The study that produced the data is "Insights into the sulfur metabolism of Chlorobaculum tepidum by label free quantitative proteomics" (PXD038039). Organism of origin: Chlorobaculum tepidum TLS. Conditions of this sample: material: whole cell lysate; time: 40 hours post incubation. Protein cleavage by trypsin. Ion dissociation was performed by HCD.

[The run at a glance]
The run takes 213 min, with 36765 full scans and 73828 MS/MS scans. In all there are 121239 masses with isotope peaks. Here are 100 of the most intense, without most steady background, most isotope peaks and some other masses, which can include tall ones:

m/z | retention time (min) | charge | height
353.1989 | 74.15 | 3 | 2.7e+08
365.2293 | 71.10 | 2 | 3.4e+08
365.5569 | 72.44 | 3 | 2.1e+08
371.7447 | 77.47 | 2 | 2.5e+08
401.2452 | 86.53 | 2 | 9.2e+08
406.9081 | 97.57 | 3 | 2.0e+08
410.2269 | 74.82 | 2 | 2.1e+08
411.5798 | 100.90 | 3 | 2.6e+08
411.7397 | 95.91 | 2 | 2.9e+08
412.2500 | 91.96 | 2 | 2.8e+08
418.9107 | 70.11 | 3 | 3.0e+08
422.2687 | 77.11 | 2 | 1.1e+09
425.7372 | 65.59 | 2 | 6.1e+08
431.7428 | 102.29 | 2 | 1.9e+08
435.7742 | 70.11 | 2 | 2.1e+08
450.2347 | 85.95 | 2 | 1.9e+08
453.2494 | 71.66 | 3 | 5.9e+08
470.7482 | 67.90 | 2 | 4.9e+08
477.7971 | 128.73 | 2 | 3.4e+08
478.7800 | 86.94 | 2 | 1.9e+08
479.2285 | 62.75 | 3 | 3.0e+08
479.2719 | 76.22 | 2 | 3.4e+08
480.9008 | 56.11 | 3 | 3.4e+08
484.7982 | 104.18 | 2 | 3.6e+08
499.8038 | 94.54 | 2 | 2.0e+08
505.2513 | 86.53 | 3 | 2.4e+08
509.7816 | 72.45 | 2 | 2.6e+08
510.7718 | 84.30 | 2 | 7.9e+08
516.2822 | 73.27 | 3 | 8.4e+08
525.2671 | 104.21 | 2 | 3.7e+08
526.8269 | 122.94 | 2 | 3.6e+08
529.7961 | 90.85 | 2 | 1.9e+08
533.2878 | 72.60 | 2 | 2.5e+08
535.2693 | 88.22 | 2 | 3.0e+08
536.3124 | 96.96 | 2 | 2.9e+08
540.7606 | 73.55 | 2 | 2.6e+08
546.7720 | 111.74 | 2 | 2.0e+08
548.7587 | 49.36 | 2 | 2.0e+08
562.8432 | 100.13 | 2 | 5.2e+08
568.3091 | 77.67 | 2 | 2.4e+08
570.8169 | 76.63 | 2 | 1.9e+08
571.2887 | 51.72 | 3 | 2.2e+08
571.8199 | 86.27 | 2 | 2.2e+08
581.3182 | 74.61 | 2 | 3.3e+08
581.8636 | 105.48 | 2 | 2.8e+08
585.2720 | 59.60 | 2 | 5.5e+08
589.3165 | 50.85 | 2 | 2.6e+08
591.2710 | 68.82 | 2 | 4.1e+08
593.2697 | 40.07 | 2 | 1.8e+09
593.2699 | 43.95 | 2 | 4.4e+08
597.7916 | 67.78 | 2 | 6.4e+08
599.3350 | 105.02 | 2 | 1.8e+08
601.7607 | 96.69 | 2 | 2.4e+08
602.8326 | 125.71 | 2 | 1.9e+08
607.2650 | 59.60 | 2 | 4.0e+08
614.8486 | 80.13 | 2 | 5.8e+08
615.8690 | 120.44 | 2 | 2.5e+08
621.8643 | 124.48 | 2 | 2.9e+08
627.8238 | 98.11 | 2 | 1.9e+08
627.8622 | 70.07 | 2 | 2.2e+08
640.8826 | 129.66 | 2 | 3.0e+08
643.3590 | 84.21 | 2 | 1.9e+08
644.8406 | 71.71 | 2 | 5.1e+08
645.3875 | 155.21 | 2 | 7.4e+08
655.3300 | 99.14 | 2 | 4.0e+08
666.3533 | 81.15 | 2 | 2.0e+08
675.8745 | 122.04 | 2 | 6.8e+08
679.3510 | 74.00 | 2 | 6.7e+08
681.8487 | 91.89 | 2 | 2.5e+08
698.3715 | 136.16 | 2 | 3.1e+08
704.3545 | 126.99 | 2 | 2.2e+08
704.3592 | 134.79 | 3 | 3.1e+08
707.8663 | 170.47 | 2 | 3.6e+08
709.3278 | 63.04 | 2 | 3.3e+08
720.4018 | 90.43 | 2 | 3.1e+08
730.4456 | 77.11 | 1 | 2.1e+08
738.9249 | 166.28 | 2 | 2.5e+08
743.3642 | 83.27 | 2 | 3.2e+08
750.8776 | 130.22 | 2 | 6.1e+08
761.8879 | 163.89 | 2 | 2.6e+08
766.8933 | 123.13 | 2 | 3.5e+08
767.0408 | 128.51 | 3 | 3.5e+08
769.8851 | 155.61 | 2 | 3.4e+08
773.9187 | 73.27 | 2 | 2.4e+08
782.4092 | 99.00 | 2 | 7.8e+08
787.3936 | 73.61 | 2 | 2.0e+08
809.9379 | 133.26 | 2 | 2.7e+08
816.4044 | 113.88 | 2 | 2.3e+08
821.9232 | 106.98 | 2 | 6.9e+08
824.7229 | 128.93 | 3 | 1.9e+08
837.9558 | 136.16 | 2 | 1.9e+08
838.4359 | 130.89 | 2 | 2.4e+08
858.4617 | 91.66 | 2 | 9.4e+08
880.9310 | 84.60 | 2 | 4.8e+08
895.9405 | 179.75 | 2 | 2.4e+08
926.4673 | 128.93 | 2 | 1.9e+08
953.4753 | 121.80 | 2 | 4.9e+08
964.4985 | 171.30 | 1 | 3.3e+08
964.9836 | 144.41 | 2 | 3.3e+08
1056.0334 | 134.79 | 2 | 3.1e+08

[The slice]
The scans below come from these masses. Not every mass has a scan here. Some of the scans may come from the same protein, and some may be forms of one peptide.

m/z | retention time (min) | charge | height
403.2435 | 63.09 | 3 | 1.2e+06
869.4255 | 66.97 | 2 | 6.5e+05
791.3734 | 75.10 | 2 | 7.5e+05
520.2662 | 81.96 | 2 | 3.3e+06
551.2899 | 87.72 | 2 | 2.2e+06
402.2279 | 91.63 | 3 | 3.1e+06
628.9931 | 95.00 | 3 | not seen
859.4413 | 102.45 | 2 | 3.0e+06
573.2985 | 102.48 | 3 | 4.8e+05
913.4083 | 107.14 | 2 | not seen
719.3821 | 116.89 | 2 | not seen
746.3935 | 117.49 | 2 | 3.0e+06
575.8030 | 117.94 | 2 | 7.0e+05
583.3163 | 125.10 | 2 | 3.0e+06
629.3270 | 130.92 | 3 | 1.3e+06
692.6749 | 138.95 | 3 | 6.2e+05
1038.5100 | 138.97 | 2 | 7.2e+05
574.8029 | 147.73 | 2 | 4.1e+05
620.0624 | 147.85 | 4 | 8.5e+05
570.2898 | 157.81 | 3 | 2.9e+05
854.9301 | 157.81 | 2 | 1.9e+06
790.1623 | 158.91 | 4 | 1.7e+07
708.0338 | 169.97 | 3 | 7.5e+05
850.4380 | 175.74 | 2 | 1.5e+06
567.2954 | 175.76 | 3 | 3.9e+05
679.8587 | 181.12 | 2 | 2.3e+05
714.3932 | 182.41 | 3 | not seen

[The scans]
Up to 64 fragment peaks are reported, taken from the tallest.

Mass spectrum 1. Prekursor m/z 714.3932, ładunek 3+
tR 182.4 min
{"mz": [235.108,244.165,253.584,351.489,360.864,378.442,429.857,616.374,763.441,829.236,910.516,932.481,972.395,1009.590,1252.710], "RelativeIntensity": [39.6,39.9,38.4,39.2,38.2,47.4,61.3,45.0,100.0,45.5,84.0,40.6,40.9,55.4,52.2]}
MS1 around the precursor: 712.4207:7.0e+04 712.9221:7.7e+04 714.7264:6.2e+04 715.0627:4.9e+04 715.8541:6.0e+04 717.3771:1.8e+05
Possible sequences:
1. LGTELDFIDKVFFVVDRK (90%)
Peak identities: 616.374 [y5], 763.441 [y6], 910.516 [y7], 1009.590 [y8], 1252.710 [y10], 244.165 [a3]

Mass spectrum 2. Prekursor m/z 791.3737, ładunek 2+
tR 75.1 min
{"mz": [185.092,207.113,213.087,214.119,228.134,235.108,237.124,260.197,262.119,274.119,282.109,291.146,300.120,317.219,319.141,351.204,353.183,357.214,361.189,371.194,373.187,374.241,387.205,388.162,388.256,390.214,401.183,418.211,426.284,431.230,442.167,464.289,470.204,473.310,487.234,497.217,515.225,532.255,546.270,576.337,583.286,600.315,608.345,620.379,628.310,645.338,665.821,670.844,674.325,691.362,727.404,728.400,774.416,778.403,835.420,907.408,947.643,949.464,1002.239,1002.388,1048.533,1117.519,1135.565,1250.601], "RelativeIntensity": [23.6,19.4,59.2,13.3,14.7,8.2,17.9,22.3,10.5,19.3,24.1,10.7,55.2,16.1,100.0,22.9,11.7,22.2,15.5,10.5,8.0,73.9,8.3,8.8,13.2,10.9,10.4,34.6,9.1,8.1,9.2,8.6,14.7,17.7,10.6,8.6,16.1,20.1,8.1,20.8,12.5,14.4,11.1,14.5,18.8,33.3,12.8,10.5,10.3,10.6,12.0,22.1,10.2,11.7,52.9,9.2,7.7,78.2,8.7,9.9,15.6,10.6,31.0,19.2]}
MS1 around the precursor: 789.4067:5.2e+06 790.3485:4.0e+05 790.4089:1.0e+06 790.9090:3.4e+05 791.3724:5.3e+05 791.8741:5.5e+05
Possible sequences:
1. FSPDSVNGSDSTAGLK (99%)
Peak identities: 260.197 [y2], 317.219 [y3], 388.256 [y4], 576.337 [y6], 691.362 [y7], 778.403 [y8], 835.420 [y9], 418.211 [y9++], 949.464 [y10], 1048.533 [y11], 1135.565 [y12], 1250.601 [y13], 674.325 [y14++], 235.108 [b2], 665.821 [y14-NH3++], 207.113 [a2], 282.109 [internal SPD-H2O], 300.120 [internal SPD]

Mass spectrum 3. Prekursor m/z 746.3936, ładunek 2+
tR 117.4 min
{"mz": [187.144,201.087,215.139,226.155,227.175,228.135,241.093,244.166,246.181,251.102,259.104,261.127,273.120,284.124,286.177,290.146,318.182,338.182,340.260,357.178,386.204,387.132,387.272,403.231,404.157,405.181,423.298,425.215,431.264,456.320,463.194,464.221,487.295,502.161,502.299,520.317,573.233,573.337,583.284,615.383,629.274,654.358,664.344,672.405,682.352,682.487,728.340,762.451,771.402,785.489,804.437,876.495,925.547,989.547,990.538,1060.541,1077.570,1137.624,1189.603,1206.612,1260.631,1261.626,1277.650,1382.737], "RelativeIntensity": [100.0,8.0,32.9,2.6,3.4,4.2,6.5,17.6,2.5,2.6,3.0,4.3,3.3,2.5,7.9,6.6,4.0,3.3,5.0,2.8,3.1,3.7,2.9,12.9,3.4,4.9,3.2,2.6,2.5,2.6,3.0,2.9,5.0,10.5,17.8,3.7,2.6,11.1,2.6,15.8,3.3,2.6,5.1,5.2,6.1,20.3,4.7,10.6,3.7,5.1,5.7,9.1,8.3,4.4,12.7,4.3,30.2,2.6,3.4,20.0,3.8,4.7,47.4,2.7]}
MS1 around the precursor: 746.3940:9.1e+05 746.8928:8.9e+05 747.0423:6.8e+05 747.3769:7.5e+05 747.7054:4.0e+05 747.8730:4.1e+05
Possible sequences:
1. TIAESNNFIVLDR (99%)
Peak identities: 290.146 [y2], 403.231 [y3], 502.299 [y4], 615.383 [y5], 762.451 [y6], 876.495 [y7], 990.538 [y8], 1077.570 [y9], 1206.612 [y10], 1277.650 [y11], 215.139 [b2], 286.177 [b3], 273.120 [y2-NH3], 386.204 [y3-NH3], 1060.541 [y9-NH3], 1260.631 [y11-NH3], 187.144 [a2], 201.087 [internal AE], 463.194 [internal SNNF], 1261.626 [y11-NH3 M+1]

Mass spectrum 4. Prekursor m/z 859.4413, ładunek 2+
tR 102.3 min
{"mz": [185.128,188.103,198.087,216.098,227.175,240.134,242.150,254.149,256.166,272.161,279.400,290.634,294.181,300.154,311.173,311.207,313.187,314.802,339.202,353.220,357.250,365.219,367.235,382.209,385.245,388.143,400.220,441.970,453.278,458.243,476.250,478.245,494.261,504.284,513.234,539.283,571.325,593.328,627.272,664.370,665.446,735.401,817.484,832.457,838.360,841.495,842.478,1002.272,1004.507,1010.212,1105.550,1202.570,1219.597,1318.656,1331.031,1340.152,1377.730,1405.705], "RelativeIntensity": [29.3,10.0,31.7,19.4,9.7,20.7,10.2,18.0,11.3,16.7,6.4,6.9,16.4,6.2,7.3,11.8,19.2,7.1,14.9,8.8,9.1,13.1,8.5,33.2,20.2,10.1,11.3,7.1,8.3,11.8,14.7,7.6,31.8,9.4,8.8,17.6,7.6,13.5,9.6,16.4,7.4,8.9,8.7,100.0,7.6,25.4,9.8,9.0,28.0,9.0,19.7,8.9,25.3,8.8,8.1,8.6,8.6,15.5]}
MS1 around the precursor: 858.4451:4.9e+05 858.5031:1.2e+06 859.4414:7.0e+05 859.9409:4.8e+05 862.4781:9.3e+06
Possible sequences:
1. ALQSVNTGDPAAVEAFK (99%)
Peak identities: 294.181 [y2], 365.219 [y3], 494.261 [y4], 593.328 [y5], 664.370 [y6], 735.401 [y7], 832.457 [y8], 1004.507 [y10], 1105.550 [y11], 1219.597 [y12], 1318.656 [y13], 1405.705 [y14], 185.128 [b2], 313.187 [b3], 400.220 [b4], 476.250 [y4-H2O], 1202.570 [y12-NH3], 382.209 [b4-H2O], 188.103 [internal QS-CO], 198.087 [internal QS-H2O], 216.098 [internal QS], 240.134 [internal PAA], 242.150 [internal LQ], 300.154 [internal AVE], 339.202 [internal PAAV], 388.143 [internal NTGD], 539.283 [internal PAAVEA]

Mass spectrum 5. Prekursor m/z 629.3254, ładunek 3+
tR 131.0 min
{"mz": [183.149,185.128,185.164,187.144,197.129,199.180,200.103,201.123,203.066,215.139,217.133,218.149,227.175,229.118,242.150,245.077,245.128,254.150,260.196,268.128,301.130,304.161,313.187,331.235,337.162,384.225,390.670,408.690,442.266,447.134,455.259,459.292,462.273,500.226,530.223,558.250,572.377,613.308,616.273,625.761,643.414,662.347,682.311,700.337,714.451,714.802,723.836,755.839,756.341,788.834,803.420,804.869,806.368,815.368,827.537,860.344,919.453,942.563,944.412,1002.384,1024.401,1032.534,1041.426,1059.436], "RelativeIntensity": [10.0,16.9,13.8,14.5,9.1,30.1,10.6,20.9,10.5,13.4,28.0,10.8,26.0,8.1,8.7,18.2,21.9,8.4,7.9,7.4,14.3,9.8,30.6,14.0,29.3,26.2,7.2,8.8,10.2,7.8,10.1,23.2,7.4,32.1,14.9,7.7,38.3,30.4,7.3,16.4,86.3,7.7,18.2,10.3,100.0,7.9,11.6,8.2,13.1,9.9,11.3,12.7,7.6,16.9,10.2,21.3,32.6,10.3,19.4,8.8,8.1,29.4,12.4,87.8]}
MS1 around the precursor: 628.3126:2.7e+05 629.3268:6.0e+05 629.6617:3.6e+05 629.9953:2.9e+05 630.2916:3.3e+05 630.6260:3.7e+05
Possible sequences:
1. AQHYLSDEDLAALQAIK (99%)
Peak identities: 260.196 [y2], 331.235 [y3], 459.292 [y4], 572.377 [y5], 643.414 [y6], 714.451 [y7], 827.537 [y8], 942.563 [y9], 200.103 [b2], 337.162 [b3], 500.226 [b4], 613.308 [b5], 700.337 [b6], 815.368 [b7], 944.412 [b8], 1059.436 [b9], 530.223 [b9++], 442.266 [y4-NH3], 1041.426 [b9-H2O], 185.128 [internal LA], 201.123 [internal LS], 203.066 [internal SD], 229.118 [internal DL], 242.150 [internal LQ], 245.077 [internal DE], 301.130 [internal HY], 313.187 [internal ALQ], 384.225 [internal AALQ], 447.134 [internal SDED]

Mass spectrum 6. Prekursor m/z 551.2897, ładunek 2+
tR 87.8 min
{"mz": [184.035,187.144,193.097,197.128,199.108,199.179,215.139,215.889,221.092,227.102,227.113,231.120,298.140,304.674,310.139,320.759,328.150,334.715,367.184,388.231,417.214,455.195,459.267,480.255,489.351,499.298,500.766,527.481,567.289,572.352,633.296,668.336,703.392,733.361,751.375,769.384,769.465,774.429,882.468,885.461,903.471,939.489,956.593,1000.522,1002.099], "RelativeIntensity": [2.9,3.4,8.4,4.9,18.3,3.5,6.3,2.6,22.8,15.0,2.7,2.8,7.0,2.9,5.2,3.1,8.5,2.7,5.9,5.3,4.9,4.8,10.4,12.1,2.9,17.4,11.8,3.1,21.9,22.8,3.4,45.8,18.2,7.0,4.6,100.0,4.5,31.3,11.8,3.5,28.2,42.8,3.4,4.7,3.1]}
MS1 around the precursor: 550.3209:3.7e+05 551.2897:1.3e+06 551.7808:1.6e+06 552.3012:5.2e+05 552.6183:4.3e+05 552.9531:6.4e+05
Possible sequences:
1. TPEAMLANVR (99%)
Peak identities: 388.231 [y3], 459.267 [y4], 572.352 [y5], 703.392 [y6], 774.429 [y7], 903.471 [y8], 1000.522 [y9], 500.766 [y9++], 199.108 [b2], 328.150 [b3], 885.461 [y8-H2O], 310.139 [b3-H2O], 298.140 [internal PEA]
Apparently also in the isolation window: YGITTSFGTR/2 at m/z 551.78, with 221.092 [b2], 480.255 [y4], 567.289 [y5], 668.336 [y6], 769.384 [y7], 882.468 [y8], 939.489 [y9]

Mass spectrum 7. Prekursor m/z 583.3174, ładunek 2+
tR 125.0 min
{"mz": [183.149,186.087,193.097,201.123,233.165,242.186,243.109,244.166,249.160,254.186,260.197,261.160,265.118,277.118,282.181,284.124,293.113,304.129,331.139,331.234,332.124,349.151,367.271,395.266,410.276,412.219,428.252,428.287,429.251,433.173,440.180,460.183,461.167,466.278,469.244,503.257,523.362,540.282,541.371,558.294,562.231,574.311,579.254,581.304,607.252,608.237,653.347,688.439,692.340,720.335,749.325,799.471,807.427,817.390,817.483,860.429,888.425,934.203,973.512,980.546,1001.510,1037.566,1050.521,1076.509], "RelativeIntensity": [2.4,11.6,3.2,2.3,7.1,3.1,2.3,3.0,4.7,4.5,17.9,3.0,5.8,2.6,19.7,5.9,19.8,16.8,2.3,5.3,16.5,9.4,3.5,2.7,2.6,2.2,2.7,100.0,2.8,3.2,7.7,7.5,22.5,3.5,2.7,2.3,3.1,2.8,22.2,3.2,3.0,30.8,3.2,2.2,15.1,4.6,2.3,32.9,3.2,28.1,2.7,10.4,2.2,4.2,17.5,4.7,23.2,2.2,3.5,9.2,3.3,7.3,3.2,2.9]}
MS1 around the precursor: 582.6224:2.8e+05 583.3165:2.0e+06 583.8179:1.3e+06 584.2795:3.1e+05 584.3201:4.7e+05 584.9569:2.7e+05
Possible sequences:
1. QGYEFLPAIK (99%)
Peak identities: 260.197 [y2], 331.234 [y3], 428.287 [y4], 541.371 [y5], 688.439 [y6], 817.483 [y7], 980.546 [y8], 1037.566 [y9], 186.087 [b2], 349.151 [b3], 242.186 [y2-H2O], 410.276 [y4-H2O], 799.471 [y7-H2O], 331.139 [b3-H2O], 332.124 [b3-NH3], 460.183 [b4-H2O], 461.167 [b4-NH3], 607.252 [b5-H2O], 608.237 [b5-NH3], 720.335 [b6-H2O], 817.390 [b7-H2O], 888.425 [b8-H2O], 1001.510 [b9-H2O], 574.311 [precursor-H2O++], 233.165 [internal FL-CO], 261.160 [internal FL], 265.118 [internal YE-CO], 277.118 [internal EF], 282.181 [internal LPA], 293.113 [internal YE], 395.266 [internal LPAI], 429.251 [internal FLPA], 440.180 [internal YEF]

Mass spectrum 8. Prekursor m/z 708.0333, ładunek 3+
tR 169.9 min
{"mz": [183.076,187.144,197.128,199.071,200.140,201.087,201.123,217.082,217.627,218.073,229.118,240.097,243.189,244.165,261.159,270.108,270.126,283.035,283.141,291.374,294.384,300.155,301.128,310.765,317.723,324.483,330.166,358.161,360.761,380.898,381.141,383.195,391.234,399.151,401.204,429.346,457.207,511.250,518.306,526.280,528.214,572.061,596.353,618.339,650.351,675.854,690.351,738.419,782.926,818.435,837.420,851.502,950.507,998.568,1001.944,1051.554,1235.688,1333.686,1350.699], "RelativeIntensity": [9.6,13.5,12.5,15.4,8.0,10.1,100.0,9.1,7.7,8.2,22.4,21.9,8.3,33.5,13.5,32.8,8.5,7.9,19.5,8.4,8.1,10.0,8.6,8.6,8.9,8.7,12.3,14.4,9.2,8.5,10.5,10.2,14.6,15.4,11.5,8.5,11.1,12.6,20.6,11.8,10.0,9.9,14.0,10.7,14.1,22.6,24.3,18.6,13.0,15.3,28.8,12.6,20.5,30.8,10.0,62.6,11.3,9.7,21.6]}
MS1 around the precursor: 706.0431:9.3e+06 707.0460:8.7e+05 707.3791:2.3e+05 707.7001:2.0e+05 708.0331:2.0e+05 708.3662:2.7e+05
Possible sequences:
1. DLEQATIDAITLFGDKNTR selected as M+1 (99%)
Peak identities: 518.306 [y4], 690.351 [y6], 837.420 [y7], 950.507 [y8], 1051.554 [y9], 526.280 [y9++], 1235.688 [y11], 618.339 [y11++], 1350.699 [y12], 675.854 [y12++], 782.926 [y14++], 818.435 [y15++], 229.118 [b2], 358.161 [b3], 1333.686 [y12-NH3], 201.123 [a2], 330.166 [a3], 261.159 [internal LF], 300.155 [internal IDA], 401.204 [internal ATID]

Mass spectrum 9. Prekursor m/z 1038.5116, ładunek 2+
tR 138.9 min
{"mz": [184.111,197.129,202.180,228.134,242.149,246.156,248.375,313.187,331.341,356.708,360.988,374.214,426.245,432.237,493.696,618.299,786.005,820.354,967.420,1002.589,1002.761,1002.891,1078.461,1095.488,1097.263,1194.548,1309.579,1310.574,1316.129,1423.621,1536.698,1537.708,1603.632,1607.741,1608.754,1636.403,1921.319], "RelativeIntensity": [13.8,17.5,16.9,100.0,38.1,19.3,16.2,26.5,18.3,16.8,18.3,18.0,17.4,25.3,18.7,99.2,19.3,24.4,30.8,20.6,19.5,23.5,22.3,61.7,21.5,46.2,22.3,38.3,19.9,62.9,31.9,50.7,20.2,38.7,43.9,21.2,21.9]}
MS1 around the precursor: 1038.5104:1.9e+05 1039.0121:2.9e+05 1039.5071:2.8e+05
Possible sequences:
1. VQLQALNDVQFSDGEWAR (99%)
Peak identities: 246.156 [y2], 432.237 [y3], 618.299 [y5], 820.354 [y7], 967.420 [y8], 1095.488 [y9], 1194.548 [y10], 1309.579 [y11], 1423.621 [y12], 1536.698 [y13], 1607.741 [y14], 228.134 [b2], 1078.461 [y9-NH3], 242.149 [internal QL], 313.187 [internal LQA], 1537.708 [y13 M+1], 1608.754 [y14 M+1]

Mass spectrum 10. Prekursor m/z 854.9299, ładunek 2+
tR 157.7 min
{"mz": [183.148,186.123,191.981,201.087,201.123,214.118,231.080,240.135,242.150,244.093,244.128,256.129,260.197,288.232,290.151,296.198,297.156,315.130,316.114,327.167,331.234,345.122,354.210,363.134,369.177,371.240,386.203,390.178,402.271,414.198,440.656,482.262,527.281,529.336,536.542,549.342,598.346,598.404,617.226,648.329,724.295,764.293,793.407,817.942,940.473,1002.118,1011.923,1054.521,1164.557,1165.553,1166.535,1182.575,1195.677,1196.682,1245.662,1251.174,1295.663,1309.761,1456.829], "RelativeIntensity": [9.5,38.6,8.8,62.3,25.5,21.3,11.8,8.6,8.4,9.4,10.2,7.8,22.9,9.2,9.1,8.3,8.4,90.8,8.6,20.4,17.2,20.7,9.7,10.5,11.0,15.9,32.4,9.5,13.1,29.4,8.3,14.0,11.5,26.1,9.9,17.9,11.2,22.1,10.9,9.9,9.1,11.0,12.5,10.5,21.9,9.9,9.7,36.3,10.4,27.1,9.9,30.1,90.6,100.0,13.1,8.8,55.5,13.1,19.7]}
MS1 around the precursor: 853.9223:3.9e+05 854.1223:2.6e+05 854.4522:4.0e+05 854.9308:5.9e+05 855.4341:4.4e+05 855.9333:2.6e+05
Possible sequences:
1. AENVLQNFDEFAALK (99%)
Peak identities: 260.197 [y2], 331.234 [y3], 402.271 [y4], 549.342 [y5], 793.407 [y7], 940.473 [y8], 1054.521 [y9], 1182.575 [y10], 1295.663 [y11], 648.329 [y11++], 201.087 [b2], 315.130 [b3], 414.198 [b4], 527.281 [b5], 1164.557 [y10-H2O], 1165.553 [y10-NH3], 386.203 [a4], 290.151 [internal FAA], 390.178 [internal QNF]
Apparently also in the isolation window: GGM[+15.9949]TVSLSGVEAFLPGSQIDVKPVR/3 at m/z 854.12, with 363.134 [b4], 371.240 [y3], 598.404 [y5], 1195.677 [y11]

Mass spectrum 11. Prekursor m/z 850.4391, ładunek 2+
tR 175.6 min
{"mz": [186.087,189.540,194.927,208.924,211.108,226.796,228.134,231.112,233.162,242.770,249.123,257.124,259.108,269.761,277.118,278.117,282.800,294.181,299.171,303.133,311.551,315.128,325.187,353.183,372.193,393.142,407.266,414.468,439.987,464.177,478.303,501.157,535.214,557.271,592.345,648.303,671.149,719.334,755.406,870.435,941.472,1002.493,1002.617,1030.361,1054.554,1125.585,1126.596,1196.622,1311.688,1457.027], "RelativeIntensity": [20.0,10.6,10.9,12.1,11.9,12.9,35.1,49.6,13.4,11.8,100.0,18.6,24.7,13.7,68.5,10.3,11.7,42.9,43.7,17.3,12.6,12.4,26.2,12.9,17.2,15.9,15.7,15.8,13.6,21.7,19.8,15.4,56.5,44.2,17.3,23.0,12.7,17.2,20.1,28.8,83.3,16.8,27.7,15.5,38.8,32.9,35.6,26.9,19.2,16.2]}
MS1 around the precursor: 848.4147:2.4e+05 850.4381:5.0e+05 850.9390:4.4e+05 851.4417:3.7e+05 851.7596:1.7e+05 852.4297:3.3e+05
Possible sequences:
1. EFLNAAIADYNALFK (99%)
Peak identities: 294.181 [y2], 407.266 [y3], 478.303 [y4], 592.345 [y5], 755.406 [y6], 870.435 [y7], 941.472 [y8], 1054.554 [y9], 1125.585 [y10], 1196.622 [y11], 277.118 [b2], 259.108 [b2-H2O], 372.193 [b3-H2O], 557.271 [b5-H2O], 249.123 [a2], 186.087 [internal NA], 228.134 [internal LN], 257.124 [internal NAA], 299.171 [internal LNA], 393.142 [internal DYN], 464.177 [internal ADYN], 1126.596 [y10 M+1]

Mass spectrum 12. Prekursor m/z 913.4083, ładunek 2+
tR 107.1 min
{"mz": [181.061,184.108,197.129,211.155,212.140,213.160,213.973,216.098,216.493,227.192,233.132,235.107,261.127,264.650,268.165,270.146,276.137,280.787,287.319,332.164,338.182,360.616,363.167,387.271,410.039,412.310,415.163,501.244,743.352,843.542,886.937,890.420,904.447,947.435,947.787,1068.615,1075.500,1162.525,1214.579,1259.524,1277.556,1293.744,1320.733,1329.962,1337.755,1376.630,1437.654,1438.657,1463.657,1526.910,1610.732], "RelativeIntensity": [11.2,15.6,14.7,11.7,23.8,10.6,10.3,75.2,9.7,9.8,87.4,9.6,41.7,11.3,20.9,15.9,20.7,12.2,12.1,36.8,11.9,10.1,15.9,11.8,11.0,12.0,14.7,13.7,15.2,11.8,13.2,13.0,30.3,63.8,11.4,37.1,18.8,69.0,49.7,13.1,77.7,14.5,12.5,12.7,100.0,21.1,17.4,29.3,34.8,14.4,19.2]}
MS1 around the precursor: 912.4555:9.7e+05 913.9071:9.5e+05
Possible sequences:
1. TNFSVDSQGFQNYYR (99%)
Peak identities: 338.182 [y2], 501.244 [y3], 743.352 [y5], 890.420 [y6], 947.435 [y7], 1075.500 [y8], 1162.525 [y9], 1277.556 [y10], 1376.630 [y11], 1463.657 [y12], 1610.732 [y13], 216.098 [b2], 363.167 [b3], 1259.524 [y10-H2O]

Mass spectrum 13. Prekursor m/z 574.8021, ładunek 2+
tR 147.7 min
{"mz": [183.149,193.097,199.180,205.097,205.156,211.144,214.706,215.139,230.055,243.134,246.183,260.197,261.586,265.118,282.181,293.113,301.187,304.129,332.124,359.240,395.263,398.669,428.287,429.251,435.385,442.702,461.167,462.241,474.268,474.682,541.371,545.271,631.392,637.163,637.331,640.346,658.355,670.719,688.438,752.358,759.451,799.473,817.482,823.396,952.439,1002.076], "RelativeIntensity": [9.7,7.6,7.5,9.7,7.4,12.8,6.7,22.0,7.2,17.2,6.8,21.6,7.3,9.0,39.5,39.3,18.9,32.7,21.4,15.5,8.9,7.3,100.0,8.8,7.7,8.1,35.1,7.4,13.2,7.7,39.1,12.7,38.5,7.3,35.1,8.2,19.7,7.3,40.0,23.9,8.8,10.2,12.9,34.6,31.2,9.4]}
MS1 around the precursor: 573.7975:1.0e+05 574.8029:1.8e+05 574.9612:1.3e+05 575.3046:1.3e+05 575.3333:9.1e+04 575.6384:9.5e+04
Relative to scan 7, this peptide measures about 17.03 Da lighter. Recurring here: scan 7's y2, y4, y5, y6 and y7. Moved by the same mass: scan 7's b3 to 332.124.
Possible sequences:
1. [-17.0265]-QGYEFLPAIK (99%)
Peak identities: 260.197 [y2], 428.287 [y4], 541.371 [y5], 688.438 [y6], 817.482 [y7], 332.124 [b3], 461.167 [b4], 799.473 [y7-H2O], 304.129 [a3], 282.181 [internal LPA], 395.263 [internal LPAI], 429.251 [internal FLPA]

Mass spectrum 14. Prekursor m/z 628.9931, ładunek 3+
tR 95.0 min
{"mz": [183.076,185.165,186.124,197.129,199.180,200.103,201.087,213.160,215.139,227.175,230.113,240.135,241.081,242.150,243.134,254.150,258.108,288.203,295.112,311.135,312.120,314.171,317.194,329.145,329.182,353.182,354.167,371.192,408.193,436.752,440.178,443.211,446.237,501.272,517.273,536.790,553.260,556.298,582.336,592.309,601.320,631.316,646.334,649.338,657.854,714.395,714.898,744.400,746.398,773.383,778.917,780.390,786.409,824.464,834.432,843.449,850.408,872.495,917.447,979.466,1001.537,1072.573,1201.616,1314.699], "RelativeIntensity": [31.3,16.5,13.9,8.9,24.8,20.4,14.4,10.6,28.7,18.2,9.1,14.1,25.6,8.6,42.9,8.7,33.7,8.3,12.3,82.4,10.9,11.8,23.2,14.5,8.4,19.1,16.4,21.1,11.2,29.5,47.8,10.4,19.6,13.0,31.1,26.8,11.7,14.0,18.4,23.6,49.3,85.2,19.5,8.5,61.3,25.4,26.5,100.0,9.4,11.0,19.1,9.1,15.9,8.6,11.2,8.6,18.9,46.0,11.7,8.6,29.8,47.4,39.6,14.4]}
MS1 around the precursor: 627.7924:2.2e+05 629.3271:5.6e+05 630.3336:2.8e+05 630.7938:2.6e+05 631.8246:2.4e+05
Possible sequences:
1. EAQELIEAEKLNAEAAR (99%)
Peak identities: 317.194 [y3], 446.237 [y4], 517.273 [y5], 631.316 [y6], 744.400 [y7], 872.495 [y8], 436.752 [y8++], 1001.537 [y9], 501.272 [y9++], 1072.573 [y10], 536.790 [y10++], 1201.616 [y11], 1314.699 [y12], 657.854 [y12++], 714.395 [y13++], 778.917 [y14++], 201.087 [b2], 329.145 [b3], 592.309 [y11-H2O++], 649.338 [y12-NH3++], 834.432 [y15-NH3++], 183.076 [b2-H2O], 311.135 [b3-H2O], 312.120 [b3-NH3], 440.178 [b4-H2O], 553.260 [b5-H2O], 199.180 [internal LI-CO], 200.103 [internal AQ], 215.139 [internal EL-CO], 227.175 [internal LI], 230.113 [internal QE-CO], 243.134 [internal EL], 258.108 [internal QE], 314.171 [internal IEA], 329.182 [internal AEK], 353.182 [internal QEL-H2O], 371.192 [internal QEL], 443.211 [internal IEAE], 714.898 [y13++ M+1]

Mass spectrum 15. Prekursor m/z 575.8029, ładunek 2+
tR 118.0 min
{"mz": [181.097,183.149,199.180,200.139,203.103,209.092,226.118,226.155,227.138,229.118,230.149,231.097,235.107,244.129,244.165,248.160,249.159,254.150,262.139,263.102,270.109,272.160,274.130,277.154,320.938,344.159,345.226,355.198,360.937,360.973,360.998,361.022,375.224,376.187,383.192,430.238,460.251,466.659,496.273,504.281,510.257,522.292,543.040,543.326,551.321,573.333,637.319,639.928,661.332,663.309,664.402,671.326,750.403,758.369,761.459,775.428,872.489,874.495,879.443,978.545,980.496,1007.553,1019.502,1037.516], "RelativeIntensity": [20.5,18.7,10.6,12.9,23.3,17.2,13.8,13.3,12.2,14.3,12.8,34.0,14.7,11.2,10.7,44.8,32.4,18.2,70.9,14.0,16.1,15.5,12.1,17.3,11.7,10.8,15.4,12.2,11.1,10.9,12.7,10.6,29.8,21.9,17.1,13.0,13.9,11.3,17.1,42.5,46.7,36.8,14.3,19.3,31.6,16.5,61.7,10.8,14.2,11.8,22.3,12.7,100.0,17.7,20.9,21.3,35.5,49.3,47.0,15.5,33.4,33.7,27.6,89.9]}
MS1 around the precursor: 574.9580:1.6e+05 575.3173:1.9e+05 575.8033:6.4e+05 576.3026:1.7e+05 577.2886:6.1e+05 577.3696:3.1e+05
Possible sequences:
1. LGTELDFIDK (99%)
Peak identities: 262.139 [y2], 375.224 [y3], 522.292 [y4], 637.319 [y5], 750.403 [y6], 879.443 [y7], 980.496 [y8], 1037.516 [y9], 272.160 [b3], 244.129 [y2-H2O], 504.281 [y4-H2O], 1019.502 [y9-H2O], 510.257 [y9-H2O++], 254.150 [b3-H2O], 383.192 [b4-H2O], 496.273 [b5-H2O], 758.369 [b7-H2O], 244.165 [a3], 203.103 [internal TE-CO], 229.118 [internal LD], 231.097 [internal TE], 235.107 [internal DF-CO], 263.102 [internal DF], 376.187 [internal LDF]

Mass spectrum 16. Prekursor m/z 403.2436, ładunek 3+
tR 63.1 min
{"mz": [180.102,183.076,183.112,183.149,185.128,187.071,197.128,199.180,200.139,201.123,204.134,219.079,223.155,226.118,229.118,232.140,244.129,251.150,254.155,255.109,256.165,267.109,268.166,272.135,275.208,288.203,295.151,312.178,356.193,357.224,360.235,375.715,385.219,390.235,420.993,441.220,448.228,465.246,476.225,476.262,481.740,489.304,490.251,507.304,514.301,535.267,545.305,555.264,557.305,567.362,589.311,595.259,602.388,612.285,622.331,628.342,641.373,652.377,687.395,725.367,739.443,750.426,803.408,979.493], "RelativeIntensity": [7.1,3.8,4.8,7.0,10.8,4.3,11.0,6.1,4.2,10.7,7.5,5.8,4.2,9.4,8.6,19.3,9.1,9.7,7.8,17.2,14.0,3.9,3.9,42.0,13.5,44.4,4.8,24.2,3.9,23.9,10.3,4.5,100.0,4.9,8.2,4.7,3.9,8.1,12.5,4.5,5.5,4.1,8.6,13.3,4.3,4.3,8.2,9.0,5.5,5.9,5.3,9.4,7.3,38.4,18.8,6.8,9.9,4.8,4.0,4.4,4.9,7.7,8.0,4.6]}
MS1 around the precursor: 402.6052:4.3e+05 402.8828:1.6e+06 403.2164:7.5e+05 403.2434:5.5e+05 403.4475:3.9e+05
Possible sequences:
1. IQNIHLVDKK (90%)
Peak identities: 275.208 [y2], 390.235 [y3], 489.304 [y4], 602.388 [y5], 739.443 [y6], 356.193 [b3], 589.311 [b5-NH3]

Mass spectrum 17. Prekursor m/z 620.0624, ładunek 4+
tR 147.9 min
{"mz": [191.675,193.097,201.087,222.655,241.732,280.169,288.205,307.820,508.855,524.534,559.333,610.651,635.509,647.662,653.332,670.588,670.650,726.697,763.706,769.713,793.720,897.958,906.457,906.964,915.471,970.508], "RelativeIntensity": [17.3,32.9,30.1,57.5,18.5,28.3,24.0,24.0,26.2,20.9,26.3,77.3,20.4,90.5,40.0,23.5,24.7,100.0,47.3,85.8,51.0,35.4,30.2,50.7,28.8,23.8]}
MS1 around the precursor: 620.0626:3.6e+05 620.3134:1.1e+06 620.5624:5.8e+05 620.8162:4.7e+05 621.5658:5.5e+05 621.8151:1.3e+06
Possible sequences:
1. VAEGYQSEADLERELIDDLRR (90%)
Peak identities: 222.655 [y3++], 559.333 [y4], 280.169 [y4++], 915.471 [y15++], 610.651 [y15+++], 653.332 [y16+++], 726.697 [y18+++], 769.713 [y19+++], 906.457 [y15-H2O++], 906.964 [y15-NH3++], 201.087 [internal AE]

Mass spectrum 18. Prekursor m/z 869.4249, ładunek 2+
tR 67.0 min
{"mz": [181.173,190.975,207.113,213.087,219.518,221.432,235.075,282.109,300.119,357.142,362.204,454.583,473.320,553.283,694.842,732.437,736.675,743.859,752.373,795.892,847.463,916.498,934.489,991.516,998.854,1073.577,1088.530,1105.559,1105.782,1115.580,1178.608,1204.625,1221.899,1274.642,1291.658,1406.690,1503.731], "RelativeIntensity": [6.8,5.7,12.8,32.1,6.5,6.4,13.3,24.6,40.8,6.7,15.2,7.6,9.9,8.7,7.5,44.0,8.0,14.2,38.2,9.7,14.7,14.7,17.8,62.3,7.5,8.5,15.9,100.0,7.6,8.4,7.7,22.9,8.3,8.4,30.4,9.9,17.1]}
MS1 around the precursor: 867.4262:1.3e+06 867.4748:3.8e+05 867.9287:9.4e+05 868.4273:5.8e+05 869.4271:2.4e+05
Against scan 2, the neutral mass is about 156.10 Da heavier. Shifted by that mass: scan 2's y3 to 473.320 (y4 here), y6 to 732.437 (y7 here), y7 to 847.463 (y8 here), y8 to 934.489 (y9 here), y9 to 991.516 (y10 here).
Possible sequences:
1. FSPDSVNGSDSTAGLKR (99%)
Peak identities: 473.320 [y4], 732.437 [y7], 847.463 [y8], 934.489 [y9], 991.516 [y10], 1105.559 [y11], 553.283 [y11++], 1204.625 [y12], 1291.658 [y13], 1406.690 [y14], 1503.731 [y15], 752.373 [y15++], 795.892 [y16++], 1088.530 [y11-NH3], 1274.642 [y13-NH3], 694.842 [y14-H2O++], 743.859 [y15-NH3++], 207.113 [a2], 213.087 [internal PD], 282.109 [internal SPD-H2O], 300.119 [internal SPD]

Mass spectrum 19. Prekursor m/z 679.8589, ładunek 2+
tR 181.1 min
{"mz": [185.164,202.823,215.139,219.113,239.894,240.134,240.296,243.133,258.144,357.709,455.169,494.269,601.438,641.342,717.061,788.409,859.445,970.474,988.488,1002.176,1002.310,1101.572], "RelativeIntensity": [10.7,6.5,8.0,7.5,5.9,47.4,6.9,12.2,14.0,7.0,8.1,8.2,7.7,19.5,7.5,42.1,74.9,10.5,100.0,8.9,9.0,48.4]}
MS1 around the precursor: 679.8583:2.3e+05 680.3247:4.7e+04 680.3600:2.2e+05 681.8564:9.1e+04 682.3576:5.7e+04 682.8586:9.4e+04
Possible sequences:
1. ASVIEAFFTFAR (99%)
Peak identities: 494.269 [y4], 641.342 [y5], 788.409 [y6], 859.445 [y7], 988.488 [y8], 1101.572 [y9], 258.144 [b3], 970.474 [y8-H2O], 240.134 [b3-H2O], 215.139 [internal IE-CO], 219.113 [internal AF], 243.133 [internal IE]

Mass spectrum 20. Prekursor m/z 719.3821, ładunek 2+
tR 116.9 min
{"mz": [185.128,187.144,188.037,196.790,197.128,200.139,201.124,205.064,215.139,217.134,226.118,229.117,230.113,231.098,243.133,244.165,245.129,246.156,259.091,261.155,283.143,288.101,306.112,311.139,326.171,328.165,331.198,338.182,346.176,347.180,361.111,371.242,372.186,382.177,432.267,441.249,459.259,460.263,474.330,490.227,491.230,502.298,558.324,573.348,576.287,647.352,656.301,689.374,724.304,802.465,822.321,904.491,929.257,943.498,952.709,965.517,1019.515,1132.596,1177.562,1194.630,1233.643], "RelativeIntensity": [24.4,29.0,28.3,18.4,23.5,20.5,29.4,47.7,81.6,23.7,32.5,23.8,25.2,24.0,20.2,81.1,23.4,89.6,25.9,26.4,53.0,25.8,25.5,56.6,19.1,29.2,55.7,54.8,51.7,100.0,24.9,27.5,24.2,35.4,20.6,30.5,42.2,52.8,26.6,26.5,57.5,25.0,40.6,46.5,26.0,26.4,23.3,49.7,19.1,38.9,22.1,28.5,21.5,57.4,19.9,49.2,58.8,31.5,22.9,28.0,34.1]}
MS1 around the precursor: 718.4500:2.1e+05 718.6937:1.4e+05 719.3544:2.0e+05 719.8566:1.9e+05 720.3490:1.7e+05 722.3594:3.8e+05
Possible sequences:
1. EITQYILTHYR selected as M+1 (99%)
Peak identities: 338.182 [y2], 576.287 [y4], 689.374 [y5], 802.465 [y6], 965.517 [y7], 1194.630 [y9], 243.133 [b2], 326.171 [b3-H2O], 215.139 [a2]

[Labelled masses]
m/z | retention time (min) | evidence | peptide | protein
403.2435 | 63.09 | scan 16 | IQNIHLVDKK | hsdR
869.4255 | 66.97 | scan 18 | FSPDSVNGSDSTAGLKR | hsdR
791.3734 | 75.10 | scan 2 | FSPDSVNGSDSTAGLK | hsdR
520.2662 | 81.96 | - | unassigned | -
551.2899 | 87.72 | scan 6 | TPEAMLANVR | hsdR
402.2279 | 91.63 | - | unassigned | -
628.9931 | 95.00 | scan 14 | EAQELIEAEKLNAEAAR | hsdR
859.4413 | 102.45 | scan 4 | ALQSVNTGDPAAVEAFK | hsdR
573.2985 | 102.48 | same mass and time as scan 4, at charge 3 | ALQSVNTGDPAAVEAFK | hsdR
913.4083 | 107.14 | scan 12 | TNFSVDSQGFQNYYR | hsdR
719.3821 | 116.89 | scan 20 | EITQYILTHYR selected as M+1 | hsdR
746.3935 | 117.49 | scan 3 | TIAESNNFIVLDR | hsdR
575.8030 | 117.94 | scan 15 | LGTELDFIDK | hsdR
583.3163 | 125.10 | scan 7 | QGYEFLPAIK | hsdR
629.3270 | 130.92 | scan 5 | AQHYLSDEDLAALQAIK | hsdR
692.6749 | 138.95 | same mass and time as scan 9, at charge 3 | VQLQALNDVQFSDGEWAR | hsdR
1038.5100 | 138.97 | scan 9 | VQLQALNDVQFSDGEWAR | hsdR
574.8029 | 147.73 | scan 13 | [-17.0265]-QGYEFLPAIK | hsdR
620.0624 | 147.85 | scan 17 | VAEGYQSEADLERELIDDLRR | hsdR
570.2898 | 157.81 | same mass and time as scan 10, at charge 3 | AENVLQNFDEFAALK | hsdR
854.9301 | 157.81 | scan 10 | AENVLQNFDEFAALK | hsdR
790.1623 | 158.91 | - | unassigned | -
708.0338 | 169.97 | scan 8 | DLEQATIDAITLFGDKNTR selected as M+1 | hsdR
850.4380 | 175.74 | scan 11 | EFLNAAIADYNALFK | hsdR
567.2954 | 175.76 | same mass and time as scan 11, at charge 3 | EFLNAAIADYNALFK | hsdR
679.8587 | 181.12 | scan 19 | ASVIEAFFTFAR | hsdR
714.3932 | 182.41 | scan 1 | LGTELDFIDKVFFVVDRK | hsdR

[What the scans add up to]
- Scans 1, 2, 3, 4, 5, 6, 7, 8, 9, 10, 11, 12, 13, 14, 15, 16, 17, 18, 19 and 20: 19 peptides of Type I restriction enzyme endonuclease subunit (hsdR, Q8KBB1). These scans cover residues 10-22, 29-87, 122-131, 359-376, 389-405, 551-561, 640-669, 748-766, 829-877, 988-999 and 1005-1021 of its 1079 residues.